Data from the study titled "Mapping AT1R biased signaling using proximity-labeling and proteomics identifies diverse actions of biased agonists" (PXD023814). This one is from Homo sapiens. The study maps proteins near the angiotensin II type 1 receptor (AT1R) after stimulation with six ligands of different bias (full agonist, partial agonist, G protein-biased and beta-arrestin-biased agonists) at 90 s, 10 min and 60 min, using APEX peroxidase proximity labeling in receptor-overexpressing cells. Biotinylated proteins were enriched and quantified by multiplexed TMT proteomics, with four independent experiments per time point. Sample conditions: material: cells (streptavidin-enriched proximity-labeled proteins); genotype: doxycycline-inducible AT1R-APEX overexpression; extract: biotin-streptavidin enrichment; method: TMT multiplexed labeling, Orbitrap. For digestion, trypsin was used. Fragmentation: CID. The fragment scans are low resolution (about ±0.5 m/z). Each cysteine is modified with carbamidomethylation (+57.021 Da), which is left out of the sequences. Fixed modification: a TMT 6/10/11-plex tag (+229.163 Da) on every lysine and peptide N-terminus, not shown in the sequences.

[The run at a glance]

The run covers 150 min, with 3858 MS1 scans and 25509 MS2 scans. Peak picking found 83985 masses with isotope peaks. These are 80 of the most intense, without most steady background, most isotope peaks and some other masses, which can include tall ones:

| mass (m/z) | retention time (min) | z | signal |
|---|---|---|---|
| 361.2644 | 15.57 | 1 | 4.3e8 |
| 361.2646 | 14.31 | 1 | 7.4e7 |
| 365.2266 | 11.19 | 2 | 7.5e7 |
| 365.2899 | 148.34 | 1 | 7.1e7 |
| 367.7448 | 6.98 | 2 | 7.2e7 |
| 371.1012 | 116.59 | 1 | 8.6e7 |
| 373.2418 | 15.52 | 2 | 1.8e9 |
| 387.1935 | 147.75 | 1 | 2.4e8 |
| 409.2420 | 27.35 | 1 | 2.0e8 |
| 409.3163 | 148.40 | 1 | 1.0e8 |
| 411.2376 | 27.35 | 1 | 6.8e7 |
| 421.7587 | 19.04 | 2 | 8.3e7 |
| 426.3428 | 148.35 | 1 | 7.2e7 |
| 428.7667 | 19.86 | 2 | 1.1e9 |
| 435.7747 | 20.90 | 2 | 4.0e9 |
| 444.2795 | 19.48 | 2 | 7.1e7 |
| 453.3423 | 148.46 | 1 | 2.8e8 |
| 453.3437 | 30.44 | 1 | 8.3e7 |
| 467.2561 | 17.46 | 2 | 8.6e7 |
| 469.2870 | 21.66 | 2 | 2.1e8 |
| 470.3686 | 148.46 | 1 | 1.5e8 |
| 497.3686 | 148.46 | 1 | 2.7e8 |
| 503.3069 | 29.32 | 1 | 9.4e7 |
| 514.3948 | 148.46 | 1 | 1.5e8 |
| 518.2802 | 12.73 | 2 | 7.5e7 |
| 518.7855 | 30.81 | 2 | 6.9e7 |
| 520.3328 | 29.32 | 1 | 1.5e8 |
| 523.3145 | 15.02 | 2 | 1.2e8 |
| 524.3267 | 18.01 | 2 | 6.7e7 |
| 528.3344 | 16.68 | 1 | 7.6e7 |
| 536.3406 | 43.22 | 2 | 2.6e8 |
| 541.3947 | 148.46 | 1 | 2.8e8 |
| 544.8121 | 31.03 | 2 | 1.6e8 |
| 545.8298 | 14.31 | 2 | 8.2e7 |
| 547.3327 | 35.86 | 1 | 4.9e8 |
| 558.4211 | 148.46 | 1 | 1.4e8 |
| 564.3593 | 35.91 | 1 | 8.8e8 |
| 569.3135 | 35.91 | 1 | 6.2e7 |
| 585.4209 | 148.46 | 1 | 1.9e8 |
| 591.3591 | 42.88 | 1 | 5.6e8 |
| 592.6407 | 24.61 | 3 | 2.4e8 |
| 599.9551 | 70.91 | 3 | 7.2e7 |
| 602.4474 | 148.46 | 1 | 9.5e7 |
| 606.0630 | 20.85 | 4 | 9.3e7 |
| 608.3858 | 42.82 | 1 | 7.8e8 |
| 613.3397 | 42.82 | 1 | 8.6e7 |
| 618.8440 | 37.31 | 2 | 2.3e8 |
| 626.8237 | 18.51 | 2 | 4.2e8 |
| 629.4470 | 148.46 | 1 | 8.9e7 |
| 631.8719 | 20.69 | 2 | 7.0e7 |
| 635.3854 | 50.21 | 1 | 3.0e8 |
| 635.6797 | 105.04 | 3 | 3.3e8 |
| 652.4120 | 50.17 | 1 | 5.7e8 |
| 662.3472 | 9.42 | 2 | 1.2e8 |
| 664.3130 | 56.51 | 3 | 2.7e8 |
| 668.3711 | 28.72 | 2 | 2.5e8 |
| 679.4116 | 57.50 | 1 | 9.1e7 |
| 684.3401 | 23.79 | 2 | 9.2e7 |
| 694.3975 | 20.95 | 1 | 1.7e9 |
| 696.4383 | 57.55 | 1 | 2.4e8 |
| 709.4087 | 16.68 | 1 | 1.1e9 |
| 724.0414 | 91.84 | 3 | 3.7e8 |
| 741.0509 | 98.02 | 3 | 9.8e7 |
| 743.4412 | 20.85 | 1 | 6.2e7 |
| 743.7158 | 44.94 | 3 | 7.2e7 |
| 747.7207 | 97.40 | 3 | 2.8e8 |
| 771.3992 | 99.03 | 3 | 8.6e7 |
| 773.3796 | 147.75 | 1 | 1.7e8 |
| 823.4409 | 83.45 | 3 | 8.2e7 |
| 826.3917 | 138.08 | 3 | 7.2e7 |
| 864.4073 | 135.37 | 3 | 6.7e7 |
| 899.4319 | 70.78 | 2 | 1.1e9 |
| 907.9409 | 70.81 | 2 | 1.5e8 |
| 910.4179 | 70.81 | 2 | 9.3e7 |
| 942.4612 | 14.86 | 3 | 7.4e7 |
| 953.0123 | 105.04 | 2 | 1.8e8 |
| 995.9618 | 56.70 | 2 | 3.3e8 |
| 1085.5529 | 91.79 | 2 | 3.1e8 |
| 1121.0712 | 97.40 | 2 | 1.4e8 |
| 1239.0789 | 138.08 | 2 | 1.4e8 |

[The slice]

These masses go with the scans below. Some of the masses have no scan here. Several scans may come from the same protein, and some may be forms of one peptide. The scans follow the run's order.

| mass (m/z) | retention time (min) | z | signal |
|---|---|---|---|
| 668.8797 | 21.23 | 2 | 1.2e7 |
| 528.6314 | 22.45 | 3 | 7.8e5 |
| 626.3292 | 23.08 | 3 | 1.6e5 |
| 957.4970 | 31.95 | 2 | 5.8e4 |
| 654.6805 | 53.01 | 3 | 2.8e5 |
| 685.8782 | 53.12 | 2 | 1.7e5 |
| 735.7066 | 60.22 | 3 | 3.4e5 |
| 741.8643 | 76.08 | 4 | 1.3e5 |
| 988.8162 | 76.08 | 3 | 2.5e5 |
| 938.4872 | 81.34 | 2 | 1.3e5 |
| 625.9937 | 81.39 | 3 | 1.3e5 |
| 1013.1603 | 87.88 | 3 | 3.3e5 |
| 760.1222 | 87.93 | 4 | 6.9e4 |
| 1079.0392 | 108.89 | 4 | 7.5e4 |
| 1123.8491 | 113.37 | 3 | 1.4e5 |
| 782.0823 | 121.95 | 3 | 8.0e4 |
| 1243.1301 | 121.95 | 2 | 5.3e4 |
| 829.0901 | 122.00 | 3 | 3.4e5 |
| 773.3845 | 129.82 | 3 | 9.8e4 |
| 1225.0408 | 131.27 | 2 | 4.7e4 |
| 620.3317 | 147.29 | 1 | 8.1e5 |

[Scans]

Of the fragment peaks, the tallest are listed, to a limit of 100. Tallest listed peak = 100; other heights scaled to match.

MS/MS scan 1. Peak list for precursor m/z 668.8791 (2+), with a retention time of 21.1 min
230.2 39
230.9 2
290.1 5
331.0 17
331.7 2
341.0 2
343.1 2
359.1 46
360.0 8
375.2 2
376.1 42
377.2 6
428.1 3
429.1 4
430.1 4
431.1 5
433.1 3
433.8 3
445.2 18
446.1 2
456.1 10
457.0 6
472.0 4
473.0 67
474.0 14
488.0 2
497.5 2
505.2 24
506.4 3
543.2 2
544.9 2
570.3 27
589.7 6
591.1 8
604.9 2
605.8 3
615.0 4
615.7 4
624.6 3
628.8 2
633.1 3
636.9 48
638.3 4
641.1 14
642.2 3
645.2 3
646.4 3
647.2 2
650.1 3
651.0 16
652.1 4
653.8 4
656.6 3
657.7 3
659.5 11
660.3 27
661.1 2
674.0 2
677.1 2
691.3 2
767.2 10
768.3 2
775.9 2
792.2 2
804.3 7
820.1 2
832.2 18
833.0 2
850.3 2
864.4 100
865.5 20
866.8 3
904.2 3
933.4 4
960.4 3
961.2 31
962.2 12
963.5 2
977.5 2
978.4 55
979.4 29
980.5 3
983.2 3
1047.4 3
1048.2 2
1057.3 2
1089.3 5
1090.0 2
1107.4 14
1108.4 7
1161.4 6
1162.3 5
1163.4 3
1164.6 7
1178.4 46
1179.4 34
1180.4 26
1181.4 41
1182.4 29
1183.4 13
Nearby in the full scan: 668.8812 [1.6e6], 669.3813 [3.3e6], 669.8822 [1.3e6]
Peptide: ENPVYEK
Conf.: long shot
Other candidates: nothing close
From: Large ribosomal subunit protein uL18 (RPL5, P46777), if the peptide is right
Peak assignments: 864.4: y5; 473.0: b2; 978.4: y6; 359.1: b1; 376.1: y1; 961.2: b6; 979.4: y6 isotope; 570.3: b3; 505.2: y2; 865.5: y5 isotope; 832.2: b5; 445.2: a2; 331.0: a1; 474.0: b2 isotope; 962.2: b6 isotope; 659.5: precursor-H2O²⁺; 456.1: b2-NH3; 767.2: y4; 360.0: b1 isotope; 804.3: a5; 377.2: y1 isotope; 506.4: y2 isotope; 960.4: y6-H2O; 768.3: y4 isotope

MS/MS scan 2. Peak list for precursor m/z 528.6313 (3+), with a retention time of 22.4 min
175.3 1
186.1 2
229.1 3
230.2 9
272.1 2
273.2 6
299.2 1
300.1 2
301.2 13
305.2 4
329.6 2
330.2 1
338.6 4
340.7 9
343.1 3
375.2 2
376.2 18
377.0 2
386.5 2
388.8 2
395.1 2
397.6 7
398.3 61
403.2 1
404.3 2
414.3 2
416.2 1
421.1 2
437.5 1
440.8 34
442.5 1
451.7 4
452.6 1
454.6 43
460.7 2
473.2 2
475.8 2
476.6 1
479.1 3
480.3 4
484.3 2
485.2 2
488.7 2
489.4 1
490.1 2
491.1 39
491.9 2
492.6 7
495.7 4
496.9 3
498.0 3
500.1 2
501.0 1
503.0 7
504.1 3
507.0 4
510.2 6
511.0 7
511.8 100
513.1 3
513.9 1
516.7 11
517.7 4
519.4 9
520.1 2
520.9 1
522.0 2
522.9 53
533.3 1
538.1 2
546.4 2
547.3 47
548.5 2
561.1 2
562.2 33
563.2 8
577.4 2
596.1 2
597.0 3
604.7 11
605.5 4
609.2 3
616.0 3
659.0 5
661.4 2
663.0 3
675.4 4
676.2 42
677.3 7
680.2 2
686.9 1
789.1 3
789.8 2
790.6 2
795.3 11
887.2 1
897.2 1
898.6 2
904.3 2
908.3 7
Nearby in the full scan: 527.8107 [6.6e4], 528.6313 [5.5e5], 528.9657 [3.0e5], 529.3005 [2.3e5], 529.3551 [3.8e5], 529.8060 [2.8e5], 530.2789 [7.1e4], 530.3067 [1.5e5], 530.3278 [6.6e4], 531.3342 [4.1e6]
Peptide: IHEADINADK
Conf.: near certain
Other candidates: nothing close
From: Serine incorporator 3 (SERINC3, Q13530)
Peak assignments: 511.8: b7²⁺; 398.3: b5²⁺; 547.3: b8²⁺; 454.6: b6²⁺; 676.2: y4; 491.1: y2; 562.2: y3; 376.2: y1; 795.3: b5; 604.7: b9²⁺; 340.7: b4²⁺; 563.2: y3 isotope; 677.3: y4 isotope; 908.3: b6; 609.2: b3; 343.1: b1

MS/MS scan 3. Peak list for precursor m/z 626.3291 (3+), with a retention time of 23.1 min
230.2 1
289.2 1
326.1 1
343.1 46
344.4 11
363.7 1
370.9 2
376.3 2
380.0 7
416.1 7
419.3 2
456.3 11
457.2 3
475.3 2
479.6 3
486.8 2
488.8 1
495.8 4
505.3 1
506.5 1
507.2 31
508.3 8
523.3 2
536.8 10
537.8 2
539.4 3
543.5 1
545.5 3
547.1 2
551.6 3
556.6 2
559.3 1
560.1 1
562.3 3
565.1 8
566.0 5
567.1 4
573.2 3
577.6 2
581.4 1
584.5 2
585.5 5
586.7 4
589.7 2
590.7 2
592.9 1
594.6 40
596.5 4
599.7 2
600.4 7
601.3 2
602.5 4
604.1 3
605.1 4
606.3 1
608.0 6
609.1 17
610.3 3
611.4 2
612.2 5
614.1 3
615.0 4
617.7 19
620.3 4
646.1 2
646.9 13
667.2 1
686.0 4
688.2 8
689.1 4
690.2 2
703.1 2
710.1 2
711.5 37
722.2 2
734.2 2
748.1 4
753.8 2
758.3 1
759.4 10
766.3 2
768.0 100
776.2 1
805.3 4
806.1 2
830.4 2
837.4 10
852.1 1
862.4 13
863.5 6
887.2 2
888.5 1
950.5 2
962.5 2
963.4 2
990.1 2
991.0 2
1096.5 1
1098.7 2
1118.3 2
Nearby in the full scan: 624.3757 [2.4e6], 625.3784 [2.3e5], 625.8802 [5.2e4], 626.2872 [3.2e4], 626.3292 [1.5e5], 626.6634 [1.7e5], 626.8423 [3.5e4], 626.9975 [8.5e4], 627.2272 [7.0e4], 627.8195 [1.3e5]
Peptide: SSAAAAAQQGGYEIPAR
Conf.: near certain
Other candidates: nothing close
From: Kinesin light chain 1 (KLC1, Q07866)
Peak assignments: 768.0: b14²⁺; 343.1: y3; 711.5: b13²⁺; 646.9: b12²⁺; 862.4: y8; 456.3: y4; 536.8: b10²⁺; 759.4: b7; 863.5: y8 isotope; 805.3: y7; 495.8: y9²⁺; 376.3: a2; 806.1: y7 isotope

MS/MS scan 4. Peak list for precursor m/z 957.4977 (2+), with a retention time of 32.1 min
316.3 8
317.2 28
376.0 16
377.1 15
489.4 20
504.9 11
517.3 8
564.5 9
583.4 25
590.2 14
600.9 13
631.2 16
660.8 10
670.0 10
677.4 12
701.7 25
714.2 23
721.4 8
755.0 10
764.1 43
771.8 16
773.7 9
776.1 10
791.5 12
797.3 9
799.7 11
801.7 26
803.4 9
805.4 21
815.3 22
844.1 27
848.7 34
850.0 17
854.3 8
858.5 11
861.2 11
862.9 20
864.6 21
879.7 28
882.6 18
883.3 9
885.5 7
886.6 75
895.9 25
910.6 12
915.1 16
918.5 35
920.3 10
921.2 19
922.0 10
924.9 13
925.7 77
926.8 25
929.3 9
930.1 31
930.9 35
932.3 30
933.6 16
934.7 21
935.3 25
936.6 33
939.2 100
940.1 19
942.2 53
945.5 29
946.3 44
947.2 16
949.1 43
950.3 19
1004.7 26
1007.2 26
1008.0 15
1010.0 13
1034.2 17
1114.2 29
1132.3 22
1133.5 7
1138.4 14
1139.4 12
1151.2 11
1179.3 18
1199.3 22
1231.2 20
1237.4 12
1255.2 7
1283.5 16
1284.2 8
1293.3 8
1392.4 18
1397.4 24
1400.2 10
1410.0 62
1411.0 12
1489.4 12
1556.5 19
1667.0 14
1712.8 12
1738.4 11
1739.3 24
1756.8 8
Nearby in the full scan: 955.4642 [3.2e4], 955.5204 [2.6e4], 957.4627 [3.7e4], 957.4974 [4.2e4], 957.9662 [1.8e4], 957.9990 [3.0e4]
Peptide: SAENGIYSVSGDEK
Conf.: near certain
Other candidates: nothing close
From: Sodium- and chloride-dependent creatine transporter 1 (SLC6A8, P48029)
Peak assignments: 1410.0: b12; 764.1: y12²⁺; 317.2: b1; 801.7: b6; 489.4: a3; 933.6: y7-NH3; 1411.0: b12 isotope; 677.4: y4; 799.7: y13²⁺; 773.7: a6; 517.3: b3

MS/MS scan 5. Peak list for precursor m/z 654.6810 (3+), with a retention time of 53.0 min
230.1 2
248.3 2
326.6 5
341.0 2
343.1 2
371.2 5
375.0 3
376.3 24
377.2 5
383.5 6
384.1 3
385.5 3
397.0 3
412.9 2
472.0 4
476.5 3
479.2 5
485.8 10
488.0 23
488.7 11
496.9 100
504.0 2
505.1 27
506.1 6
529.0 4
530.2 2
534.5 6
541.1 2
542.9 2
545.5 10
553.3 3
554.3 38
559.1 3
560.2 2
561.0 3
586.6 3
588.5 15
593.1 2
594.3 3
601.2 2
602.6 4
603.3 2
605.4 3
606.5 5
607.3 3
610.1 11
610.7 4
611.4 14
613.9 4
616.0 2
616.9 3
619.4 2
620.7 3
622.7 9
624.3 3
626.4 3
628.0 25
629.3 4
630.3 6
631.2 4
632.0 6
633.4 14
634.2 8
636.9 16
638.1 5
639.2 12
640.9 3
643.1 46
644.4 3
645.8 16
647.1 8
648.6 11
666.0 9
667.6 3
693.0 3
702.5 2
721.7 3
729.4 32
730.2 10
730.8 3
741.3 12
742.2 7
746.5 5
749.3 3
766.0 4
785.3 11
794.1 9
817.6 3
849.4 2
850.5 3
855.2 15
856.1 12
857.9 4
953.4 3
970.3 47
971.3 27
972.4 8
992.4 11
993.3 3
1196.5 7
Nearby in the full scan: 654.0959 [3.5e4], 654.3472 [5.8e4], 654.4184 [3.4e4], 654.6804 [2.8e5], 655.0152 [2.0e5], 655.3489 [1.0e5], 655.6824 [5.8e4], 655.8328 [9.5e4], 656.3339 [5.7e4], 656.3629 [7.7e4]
Peptide: VAEVLNDPENM(ox)EK
Conf.: near certain
Other candidates: nothing close
From: Kinesin light chain 1 (KLC1, Q07866)
Peak assignments: 496.9: y6²⁺; 970.3: b7; 554.3: y7²⁺; 729.4: b11²⁺; 505.1: y2; 971.3: b7 isotope; 628.0: b4; 376.3: y1; 855.2: b6; 611.4: y8²⁺; 741.3: b5; 610.1: b4-H2O; 648.6: precursor-H2O³⁺; 992.4: y6; 485.8: b7²⁺; 794.1: b12²⁺; 1196.5: b9; 742.2: b5 isotope; 506.1: y2 isotope; 377.2: y1 isotope; 529.0: b3; 993.3: y6 isotope

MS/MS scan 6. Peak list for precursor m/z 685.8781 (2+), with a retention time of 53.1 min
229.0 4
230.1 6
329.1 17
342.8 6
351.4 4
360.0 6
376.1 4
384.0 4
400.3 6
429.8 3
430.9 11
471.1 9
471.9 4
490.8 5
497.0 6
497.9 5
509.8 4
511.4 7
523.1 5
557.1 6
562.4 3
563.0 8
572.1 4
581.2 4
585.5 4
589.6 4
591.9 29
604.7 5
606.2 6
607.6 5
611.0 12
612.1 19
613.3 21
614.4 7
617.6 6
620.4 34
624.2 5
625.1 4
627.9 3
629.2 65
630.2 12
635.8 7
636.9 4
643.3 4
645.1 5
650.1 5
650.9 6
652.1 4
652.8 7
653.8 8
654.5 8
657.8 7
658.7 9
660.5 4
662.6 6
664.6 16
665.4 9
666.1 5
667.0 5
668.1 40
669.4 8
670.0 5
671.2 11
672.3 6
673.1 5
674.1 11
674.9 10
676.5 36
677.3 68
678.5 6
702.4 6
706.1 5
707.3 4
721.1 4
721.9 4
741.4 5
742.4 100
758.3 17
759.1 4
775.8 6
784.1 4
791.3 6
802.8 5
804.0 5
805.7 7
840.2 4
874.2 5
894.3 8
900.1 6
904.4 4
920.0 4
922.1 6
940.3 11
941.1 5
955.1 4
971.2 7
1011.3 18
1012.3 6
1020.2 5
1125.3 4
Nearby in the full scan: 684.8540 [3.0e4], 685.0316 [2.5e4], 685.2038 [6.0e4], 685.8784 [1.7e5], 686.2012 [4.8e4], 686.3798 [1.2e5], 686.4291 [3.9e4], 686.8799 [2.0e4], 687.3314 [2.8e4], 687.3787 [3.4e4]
Peptide: GLAAAEPTANGGL
Conf.: near certain
Other candidates: nothing close
From: Neutral amino acid transporter B(0) (SLC1A5, Q15758)
Peak assignments: 742.4: b6; 629.2: y7; 676.5: precursor-H2O²⁺; 613.3: b5; 612.1: y7-NH3; 1011.3: b9; 758.3: y8; 630.2: y7 isotope; 430.9: y5; 940.3: b8; 471.1: b3; 614.4: b5 isotope; 1012.3: b9 isotope; 360.0: y4; 759.1: y8 isotope

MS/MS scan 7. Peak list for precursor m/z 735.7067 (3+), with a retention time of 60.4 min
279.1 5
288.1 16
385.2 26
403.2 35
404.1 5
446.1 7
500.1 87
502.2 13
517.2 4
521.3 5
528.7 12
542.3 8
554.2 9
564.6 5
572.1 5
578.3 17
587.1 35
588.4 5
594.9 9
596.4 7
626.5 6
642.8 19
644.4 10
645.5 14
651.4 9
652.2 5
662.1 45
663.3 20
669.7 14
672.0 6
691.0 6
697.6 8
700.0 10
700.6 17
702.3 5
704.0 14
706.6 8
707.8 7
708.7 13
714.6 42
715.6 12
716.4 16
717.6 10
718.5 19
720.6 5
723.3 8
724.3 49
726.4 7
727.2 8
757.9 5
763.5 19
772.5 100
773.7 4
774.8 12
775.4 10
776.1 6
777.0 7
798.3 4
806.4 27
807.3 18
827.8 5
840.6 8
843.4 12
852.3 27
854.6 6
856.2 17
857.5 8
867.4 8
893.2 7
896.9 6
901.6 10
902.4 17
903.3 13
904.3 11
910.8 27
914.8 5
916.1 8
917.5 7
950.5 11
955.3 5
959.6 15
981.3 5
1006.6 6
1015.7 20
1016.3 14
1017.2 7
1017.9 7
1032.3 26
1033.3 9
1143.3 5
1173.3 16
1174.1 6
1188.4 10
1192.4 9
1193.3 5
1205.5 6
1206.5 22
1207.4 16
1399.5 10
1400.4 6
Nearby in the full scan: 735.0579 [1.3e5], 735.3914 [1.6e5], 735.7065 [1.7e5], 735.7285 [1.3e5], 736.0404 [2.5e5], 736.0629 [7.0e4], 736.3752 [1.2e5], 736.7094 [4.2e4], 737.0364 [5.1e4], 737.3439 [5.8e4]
Peptide: SPQTN(deam)GTTGVEQICVDIR
Conf.: very likely
Other candidates: nothing close
From: Isoform 4 of Neuronal membrane glycoprotein M6-b (GPM6B, Q13491-4) (or a close relative)
Peak assignments: 772.5: b13²⁺; 724.3: y13²⁺; 662.1: y5; 587.1: b10²⁺; 403.2: y3; 852.3: b14²⁺; 1032.3: y8; 663.3: y5 isotope; 642.8: b11-H2O²⁺; 578.3: b10-H2O²⁺; 1173.3: b10; 288.1: y2; 959.6: b16²⁺; 645.5: y11²⁺; 1016.3: b17²⁺; 502.2: y4; 843.4: b14-H2O²⁺; 528.7: b9-H2O²⁺; 950.5: b16-H2O²⁺; 775.4: y6; 1188.4: y10; 1033.3: y8 isotope; 594.9: y10²⁺; 542.3: b3; 1174.1: b10 isotope; 404.1: y3 isotope; 798.3: b6-NH3

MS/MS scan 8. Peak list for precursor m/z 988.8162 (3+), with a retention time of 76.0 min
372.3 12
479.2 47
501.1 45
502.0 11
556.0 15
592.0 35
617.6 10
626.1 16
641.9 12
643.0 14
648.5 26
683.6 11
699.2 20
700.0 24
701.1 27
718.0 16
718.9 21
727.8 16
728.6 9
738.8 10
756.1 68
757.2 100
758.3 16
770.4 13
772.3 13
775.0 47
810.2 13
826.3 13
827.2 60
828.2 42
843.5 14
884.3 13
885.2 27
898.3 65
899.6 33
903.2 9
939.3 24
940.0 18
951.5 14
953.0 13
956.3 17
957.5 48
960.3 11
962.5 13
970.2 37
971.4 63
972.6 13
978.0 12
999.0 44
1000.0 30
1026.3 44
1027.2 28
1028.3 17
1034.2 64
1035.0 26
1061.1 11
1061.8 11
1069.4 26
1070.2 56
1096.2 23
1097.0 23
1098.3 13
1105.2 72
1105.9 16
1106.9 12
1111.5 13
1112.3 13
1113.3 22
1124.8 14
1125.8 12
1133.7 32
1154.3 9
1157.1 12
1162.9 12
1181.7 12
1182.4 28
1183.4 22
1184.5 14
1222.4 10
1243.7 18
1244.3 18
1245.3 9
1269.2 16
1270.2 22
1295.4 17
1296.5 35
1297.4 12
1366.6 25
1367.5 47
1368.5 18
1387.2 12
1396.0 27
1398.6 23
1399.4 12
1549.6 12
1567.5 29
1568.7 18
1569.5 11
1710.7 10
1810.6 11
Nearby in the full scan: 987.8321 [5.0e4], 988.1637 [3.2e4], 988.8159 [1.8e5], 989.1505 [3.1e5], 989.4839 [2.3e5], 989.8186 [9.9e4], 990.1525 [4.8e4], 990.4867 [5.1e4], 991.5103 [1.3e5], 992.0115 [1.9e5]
Peptide: AAEPTANGGLALASIEDQGAAAGGYCGSR
Conf.: near certain
Other candidates: nothing close
From: Neutral amino acid transporter B(0) (SLC1A5, Q15758)
Peak assignments: 1105.2: b22²⁺; 756.1: y7; 898.3: y9; 1034.2: b20²⁺; 827.2: y8; 479.2: y4; 775.0: b15-H2O²⁺; 501.1: b3; 999.0: b19²⁺; 1026.3: y11; 970.2: b18²⁺; 1133.7: b23²⁺ or y24²⁺; 1027.2: y11 isotope; 1182.4: b11; 1069.4: b21²⁺; 1366.6: b13; 700.0: y14²⁺; 1398.6: y14; 1183.4: b11 isotope; 699.2: y6 or b5; 1243.7: b25²⁺; 1295.4: b12; 1269.2: y13; 884.3: b7; 810.2: y8-NH3; 1111.5: b10; 770.4: b6; 1399.4: y14 isotope; 372.3: b2; 502.0: b3 isotope; 1154.3: y12

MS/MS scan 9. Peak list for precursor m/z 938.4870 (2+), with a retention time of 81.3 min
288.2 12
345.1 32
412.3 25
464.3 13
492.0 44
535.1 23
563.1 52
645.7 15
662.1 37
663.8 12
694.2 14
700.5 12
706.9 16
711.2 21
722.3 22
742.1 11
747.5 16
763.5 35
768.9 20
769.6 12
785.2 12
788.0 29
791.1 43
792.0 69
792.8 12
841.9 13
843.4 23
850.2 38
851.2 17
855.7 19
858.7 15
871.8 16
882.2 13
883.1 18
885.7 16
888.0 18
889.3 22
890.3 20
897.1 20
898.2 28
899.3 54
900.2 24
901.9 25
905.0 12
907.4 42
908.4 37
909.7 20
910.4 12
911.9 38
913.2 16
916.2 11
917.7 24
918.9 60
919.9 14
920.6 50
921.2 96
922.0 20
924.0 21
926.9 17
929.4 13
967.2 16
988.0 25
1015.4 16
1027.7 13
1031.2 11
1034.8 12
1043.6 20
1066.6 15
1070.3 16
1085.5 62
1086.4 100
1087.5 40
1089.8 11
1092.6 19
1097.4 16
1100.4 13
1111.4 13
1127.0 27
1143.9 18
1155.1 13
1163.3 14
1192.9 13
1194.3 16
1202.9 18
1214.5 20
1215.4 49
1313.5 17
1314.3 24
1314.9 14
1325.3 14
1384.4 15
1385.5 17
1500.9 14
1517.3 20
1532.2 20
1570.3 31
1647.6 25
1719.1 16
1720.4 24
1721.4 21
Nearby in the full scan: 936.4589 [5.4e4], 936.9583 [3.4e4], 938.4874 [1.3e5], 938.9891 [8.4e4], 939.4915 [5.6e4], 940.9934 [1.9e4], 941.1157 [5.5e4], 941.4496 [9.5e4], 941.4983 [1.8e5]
Peptide: DFAVEPAENVSEALR
Conf.: near certain
Other candidates: nothing close
From: NHS-like protein 1 (NHSL1, Q5SYE7)
Peak assignments: 1085.5: y10; 563.1: b3; 492.0: b2; 791.1: b5; 662.1: b4; 345.1: b1; 788.0: y7; 535.1: a3; 1214.5: y11; 1517.3: b12; 1313.5: y12; 1070.3: b8-H2O; 1384.4: y13; 929.4: precursor-H2O²⁺

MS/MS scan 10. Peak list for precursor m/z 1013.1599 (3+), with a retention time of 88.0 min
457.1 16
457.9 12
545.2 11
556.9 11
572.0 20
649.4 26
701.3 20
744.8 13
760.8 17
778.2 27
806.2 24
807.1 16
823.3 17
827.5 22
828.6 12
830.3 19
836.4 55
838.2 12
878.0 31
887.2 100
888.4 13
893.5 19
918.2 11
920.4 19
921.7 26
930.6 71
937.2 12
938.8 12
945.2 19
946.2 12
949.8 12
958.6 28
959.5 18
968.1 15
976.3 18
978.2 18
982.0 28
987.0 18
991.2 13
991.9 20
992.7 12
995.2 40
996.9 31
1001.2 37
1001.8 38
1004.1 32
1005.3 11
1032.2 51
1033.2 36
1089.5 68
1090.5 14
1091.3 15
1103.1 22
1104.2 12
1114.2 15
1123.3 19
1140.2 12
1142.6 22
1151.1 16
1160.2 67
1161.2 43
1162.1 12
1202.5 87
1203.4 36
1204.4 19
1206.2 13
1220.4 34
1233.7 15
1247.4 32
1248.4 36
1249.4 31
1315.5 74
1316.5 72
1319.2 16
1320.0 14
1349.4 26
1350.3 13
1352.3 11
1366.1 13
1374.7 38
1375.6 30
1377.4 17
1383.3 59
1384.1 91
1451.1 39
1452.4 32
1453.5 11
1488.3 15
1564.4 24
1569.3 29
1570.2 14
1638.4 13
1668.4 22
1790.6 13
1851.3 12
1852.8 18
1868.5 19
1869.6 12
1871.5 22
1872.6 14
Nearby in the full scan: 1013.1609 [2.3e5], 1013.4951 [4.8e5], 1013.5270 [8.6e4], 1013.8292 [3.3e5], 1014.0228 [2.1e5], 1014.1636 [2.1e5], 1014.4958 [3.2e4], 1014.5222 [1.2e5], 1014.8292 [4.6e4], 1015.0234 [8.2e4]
Peptide: LTLSGSDSVILGDTTTSGASDEEDGQPR
Conf.: near certain
Other candidates: nothing close
From: Serine incorporator 3 (SERINC3, Q13530)
Peak assignments: 1384.1: b26²⁺; 1202.5: b10; 1315.5: b11; 1316.5: b11 isotope; 930.6: b17-H2O²⁺; 1089.5: b9; 1160.2: y11; 836.4: b15-H2O²⁺; 1032.2: y9; 1161.2: y11 isotope; 1374.7: b26-H2O²⁺; 1033.2: y9 isotope; 1203.4: b10 isotope; 1247.4: y12; 1103.1: y10; 701.3: b5 or y6; 572.0: y5; 830.3: y7; 945.2: y8; 457.1: y4; 1233.7: b23²⁺; 968.1: b18²⁺; 1090.5: b9 isotope; 1790.6: b16; 1104.2: y10 isotope; 946.2: y8 isotope; 918.2: y18²⁺

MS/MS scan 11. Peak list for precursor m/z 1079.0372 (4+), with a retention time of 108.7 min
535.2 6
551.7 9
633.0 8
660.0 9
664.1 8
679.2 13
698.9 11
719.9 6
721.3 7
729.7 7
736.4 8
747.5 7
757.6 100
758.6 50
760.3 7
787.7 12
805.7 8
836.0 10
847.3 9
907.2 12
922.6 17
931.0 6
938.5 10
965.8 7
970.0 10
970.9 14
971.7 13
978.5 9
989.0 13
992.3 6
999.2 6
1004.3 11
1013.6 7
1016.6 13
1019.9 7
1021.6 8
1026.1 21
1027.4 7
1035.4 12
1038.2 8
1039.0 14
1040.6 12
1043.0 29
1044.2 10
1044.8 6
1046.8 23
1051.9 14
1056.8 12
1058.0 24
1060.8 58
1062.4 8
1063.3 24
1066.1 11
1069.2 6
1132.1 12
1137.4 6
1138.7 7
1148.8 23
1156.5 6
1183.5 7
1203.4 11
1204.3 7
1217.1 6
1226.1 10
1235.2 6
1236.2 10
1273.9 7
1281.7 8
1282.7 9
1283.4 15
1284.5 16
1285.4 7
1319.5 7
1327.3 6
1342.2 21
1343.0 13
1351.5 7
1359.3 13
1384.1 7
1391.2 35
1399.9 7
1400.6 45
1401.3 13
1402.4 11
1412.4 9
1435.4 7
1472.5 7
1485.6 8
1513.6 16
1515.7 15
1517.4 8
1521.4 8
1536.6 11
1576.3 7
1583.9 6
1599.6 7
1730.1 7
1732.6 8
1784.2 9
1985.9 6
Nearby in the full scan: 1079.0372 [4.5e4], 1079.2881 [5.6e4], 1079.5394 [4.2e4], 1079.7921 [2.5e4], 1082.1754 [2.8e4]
Peptide: IVEGQGQGADVGPSADEVN(deam)NNTCSAVPPEGLLLDSSEK
Conf.: long shot
Other candidates: IVEGQGQGADVGPSADEVNNN(deam)TCSAVPPEGLLLDSSEK - long shot; IVEGQGQGADVGPSADEVNN(deam)NTCSAVPPEGLLLDSSEK - long shot; IVEGQGQ(deam)GADVGPSADEVNNNTCSAVPPEGLLLDSSEK - long shot
From: Kinesin-like protein KIF1A (KIF1A, Q12756), if the peptide is right
Peak assignments for the leading candidate: 757.6: y12²⁺; 1400.6: b26²⁺; 1391.2: b26-H2O²⁺; 1342.2: b25-H2O²⁺; 1513.6: y12; 1515.7: y27²⁺; 1283.4: b11; 679.2: y4; 1359.3: y23²⁺; 1016.6: y17²⁺; 907.2: y6; 970.0: b18²⁺; 1319.5: y10; 965.8: y16²⁺; 1985.9: y37²⁺; 1156.5: a10

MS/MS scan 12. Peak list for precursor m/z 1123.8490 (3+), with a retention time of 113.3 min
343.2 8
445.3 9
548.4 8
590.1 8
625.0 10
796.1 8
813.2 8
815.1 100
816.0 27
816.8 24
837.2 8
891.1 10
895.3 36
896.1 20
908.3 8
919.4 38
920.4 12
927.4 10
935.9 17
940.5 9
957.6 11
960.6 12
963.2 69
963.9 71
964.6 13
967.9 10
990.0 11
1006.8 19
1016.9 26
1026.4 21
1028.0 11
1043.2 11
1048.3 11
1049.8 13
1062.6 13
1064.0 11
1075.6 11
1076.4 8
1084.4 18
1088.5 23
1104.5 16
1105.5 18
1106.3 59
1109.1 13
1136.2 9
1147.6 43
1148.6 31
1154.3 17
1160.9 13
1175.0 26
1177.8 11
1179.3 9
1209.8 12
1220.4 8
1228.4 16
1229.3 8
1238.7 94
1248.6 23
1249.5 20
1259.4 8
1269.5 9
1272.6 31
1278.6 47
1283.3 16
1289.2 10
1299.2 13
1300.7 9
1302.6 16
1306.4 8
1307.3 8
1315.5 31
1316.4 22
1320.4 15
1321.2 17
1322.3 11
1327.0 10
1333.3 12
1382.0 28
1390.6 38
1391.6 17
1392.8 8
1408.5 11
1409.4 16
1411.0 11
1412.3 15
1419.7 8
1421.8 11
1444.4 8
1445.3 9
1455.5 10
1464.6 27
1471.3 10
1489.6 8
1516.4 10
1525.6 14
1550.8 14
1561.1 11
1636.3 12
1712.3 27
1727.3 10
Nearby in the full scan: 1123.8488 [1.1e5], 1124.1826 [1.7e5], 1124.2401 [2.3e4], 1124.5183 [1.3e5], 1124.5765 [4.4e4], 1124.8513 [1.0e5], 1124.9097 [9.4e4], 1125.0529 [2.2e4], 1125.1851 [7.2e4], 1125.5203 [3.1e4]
Peptide: IYEGQVEVTGDEYNVESIDGQPGAFTCY
Conf.: very likely
Other candidates: nothing close
From: Large ribosomal subunit protein uL18 (RPL5, P46777)
Peak assignments: 963.9: b15²⁺; 1147.6: b8; 1390.6: b24²⁺; 919.4: b6; 1148.6: b8 isotope; 1315.5: y12; 1464.6: b25²⁺; 1248.6: b9; 1316.4: y12 isotope; 1249.5: b9 isotope; 1228.4: y11; 1062.6: b17-H2O²⁺; 920.4: b6 isotope; 1028.0: b16²⁺; 343.2: b1; 590.1: y4; 1229.3: y11 isotope

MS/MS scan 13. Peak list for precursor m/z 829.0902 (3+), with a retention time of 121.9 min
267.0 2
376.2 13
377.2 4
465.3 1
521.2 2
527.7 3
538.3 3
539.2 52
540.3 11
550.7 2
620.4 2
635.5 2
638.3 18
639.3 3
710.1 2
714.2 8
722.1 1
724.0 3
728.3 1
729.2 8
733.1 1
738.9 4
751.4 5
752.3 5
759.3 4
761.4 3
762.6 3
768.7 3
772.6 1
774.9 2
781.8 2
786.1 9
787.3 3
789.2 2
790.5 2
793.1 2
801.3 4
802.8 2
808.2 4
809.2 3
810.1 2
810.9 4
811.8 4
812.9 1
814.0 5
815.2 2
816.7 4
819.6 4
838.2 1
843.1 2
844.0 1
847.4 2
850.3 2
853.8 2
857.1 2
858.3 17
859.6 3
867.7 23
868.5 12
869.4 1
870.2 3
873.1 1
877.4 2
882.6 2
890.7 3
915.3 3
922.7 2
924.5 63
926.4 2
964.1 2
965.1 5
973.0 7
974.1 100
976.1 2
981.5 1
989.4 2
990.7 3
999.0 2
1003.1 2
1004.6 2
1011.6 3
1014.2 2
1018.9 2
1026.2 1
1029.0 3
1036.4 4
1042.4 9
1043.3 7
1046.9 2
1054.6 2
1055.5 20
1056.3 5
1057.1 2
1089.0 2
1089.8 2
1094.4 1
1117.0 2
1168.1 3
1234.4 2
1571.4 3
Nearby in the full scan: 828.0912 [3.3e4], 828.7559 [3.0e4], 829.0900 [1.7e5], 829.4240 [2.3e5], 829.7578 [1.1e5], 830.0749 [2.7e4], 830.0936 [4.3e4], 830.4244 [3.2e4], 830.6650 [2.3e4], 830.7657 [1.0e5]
Peptide: EGAEIEPWEDADYLVYK
Conf.: near certain
Other candidates: nothing close
From: USP6 N-terminal-like protein (USP6NL, Q92738)
Peak assignments: 974.1: b15²⁺; 924.5: b14²⁺; 539.2: y2; 867.7: b13²⁺; 1055.5: b16²⁺; 638.3: y3; 858.3: b6; 376.2: y1; 540.3: y2 isotope; 786.1: b12²⁺; 729.2: b5 or b11²⁺; 751.4: y4; 377.2: y1 isotope; 639.3: y3 isotope; 550.7: y7²⁺; 521.2: y2-H2O

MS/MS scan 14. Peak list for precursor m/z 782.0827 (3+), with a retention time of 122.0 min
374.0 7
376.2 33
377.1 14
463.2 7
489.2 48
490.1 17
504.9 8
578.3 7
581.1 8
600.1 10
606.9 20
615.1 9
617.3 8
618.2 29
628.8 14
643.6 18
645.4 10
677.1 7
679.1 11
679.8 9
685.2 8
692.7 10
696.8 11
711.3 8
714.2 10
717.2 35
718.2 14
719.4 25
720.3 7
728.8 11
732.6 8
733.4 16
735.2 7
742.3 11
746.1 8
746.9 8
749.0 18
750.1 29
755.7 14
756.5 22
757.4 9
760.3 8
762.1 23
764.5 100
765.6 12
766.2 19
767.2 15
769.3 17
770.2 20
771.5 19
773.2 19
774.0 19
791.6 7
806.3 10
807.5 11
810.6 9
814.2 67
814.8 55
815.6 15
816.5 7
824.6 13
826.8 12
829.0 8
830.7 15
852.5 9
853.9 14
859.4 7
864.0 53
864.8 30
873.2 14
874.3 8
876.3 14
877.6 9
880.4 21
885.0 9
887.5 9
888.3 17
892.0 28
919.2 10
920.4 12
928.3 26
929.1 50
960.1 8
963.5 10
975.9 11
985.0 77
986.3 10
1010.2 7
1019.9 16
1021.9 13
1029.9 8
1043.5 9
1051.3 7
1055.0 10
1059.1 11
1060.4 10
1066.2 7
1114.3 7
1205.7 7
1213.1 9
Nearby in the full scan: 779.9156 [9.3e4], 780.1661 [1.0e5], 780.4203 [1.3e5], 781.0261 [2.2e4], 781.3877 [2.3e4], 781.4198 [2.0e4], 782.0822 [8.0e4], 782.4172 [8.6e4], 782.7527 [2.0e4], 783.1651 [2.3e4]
Peptide: DYESGVYGLEDAVVEIK
Conf.: near certain
Other candidates: nothing close
From: Centrosomal protein of 290 kDa (CEP290, O15078)
Peak assignments: 764.5: b12²⁺; 985.0: b16²⁺; 814.2: b13²⁺; 864.0: b14²⁺; 489.2: y2; 717.2: y4; 376.2: y1; 618.2: y3; 928.3: b15²⁺; 880.4: b6; 718.2: y4 isotope; 887.5: y6

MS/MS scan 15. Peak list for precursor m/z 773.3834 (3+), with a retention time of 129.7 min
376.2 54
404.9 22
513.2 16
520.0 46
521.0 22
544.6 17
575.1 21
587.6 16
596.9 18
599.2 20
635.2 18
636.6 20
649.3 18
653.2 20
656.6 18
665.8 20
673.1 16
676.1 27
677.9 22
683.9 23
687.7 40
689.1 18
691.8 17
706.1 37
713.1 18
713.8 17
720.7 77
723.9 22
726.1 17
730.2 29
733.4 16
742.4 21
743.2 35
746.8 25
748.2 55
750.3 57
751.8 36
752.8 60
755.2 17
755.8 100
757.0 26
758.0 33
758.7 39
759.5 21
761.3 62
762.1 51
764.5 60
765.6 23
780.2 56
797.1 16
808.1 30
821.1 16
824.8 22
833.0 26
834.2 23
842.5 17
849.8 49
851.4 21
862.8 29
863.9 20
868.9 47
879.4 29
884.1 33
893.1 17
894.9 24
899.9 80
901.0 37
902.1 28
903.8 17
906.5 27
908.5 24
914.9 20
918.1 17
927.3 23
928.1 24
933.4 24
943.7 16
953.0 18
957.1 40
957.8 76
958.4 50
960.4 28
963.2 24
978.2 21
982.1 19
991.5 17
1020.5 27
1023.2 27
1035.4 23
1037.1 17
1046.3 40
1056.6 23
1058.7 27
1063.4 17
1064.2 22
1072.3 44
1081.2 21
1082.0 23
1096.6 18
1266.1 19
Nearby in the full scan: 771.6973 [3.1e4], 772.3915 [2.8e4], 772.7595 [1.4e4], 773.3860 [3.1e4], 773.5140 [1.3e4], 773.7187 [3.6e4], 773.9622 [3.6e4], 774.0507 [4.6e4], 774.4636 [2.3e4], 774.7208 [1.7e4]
Peptide: no reliable match

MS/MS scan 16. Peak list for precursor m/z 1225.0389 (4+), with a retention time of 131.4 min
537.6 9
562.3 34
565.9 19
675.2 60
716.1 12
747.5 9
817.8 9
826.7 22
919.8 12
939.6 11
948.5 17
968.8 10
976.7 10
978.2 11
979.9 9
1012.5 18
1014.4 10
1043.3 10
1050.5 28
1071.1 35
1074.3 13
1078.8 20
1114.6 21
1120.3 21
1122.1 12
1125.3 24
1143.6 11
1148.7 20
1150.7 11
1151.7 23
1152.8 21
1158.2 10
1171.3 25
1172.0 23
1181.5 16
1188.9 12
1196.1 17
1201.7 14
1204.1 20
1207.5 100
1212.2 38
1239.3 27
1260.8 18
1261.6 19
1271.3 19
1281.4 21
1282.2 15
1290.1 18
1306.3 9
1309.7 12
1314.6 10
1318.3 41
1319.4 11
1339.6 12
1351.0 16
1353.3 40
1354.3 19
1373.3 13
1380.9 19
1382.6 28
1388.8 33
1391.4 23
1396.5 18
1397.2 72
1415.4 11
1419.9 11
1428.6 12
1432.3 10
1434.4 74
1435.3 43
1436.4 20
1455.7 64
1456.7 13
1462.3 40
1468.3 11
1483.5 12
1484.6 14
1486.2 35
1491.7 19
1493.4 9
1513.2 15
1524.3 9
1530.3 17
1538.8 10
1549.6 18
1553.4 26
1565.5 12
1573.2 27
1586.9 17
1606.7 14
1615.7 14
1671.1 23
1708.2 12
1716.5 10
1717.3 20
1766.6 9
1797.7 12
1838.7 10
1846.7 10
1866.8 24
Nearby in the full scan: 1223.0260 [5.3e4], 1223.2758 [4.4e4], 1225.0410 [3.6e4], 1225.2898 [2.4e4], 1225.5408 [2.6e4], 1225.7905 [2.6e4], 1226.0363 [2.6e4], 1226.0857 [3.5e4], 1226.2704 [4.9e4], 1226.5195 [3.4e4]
Peptide: not identified

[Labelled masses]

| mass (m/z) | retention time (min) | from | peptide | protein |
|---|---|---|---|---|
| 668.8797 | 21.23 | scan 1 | ENPVYEK (only a guess) | RPL5, if the peptide is right |
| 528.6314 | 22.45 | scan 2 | IHEADINADK | SERINC3 |
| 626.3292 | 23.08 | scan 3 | SSAAAAAQQGGYEIPAR | KLC1 |
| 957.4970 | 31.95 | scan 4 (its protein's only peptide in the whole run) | SAENGIYSVSGDEK | SLC6A8 (rests on one peptide) |
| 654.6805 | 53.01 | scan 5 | VAEVLNDPENM(ox)EK | KLC1 |
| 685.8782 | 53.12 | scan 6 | GLAAAEPTANGGL | SLC1A5 |
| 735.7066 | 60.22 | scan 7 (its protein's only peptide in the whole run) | SPQTN(deam)GTTGVEQICVDIR | GPM6B (or a close relative) (rests on one peptide) |
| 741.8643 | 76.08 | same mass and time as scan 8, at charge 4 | AAEPTANGGLALASIEDQGAAAGGYCGSR | SLC1A5 |
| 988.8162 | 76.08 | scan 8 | AAEPTANGGLALASIEDQGAAAGGYCGSR | SLC1A5 |
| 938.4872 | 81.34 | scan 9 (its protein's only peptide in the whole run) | DFAVEPAENVSEALR | NHSL1 (rests on one peptide) |
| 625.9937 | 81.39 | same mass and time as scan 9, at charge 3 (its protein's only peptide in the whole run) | DFAVEPAENVSEALR | NHSL1 (rests on one peptide) |
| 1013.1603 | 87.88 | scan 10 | LTLSGSDSVILGDTTTSGASDEEDGQPR | SERINC3 |
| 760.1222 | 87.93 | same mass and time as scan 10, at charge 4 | LTLSGSDSVILGDTTTSGASDEEDGQPR | SERINC3 |
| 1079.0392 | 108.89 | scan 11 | IVEGQGQGADVGPSADEVN(deam)NNTCSAVPPEGLLLDSSEK (only a guess) | KIF1A, if the peptide is right |
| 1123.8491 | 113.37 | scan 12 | IYEGQVEVTGDEYNVESIDGQPGAFTCY | RPL5 |
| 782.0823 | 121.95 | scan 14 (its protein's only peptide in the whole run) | DYESGVYGLEDAVVEIK | CEP290 (rests on one peptide) |
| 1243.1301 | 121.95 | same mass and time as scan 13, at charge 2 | EGAEIEPWEDADYLVYK | USP6NL |
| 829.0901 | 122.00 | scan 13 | EGAEIEPWEDADYLVYK | USP6NL |
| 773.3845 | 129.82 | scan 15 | unknown | - |
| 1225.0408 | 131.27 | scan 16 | unknown | - |
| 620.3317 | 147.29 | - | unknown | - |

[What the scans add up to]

- Scans 2 and 10: 2 peptides of Serine incorporator 3 (SERINC3, Q13530). These scans cover residues 78-87 and 364-391 of its 473 residues.
- Scans 3 and 5: 2 peptides of Kinesin light chain 1 (KLC1, Q07866). These scans cover residues 196-212 and 506-518 of its 573 residues.
- Scans 6 and 8: 2 peptides of Neutral amino acid transporter B(0) (SLC1A5, Q15758). These scans cover residues 11-42 of its 541 residues.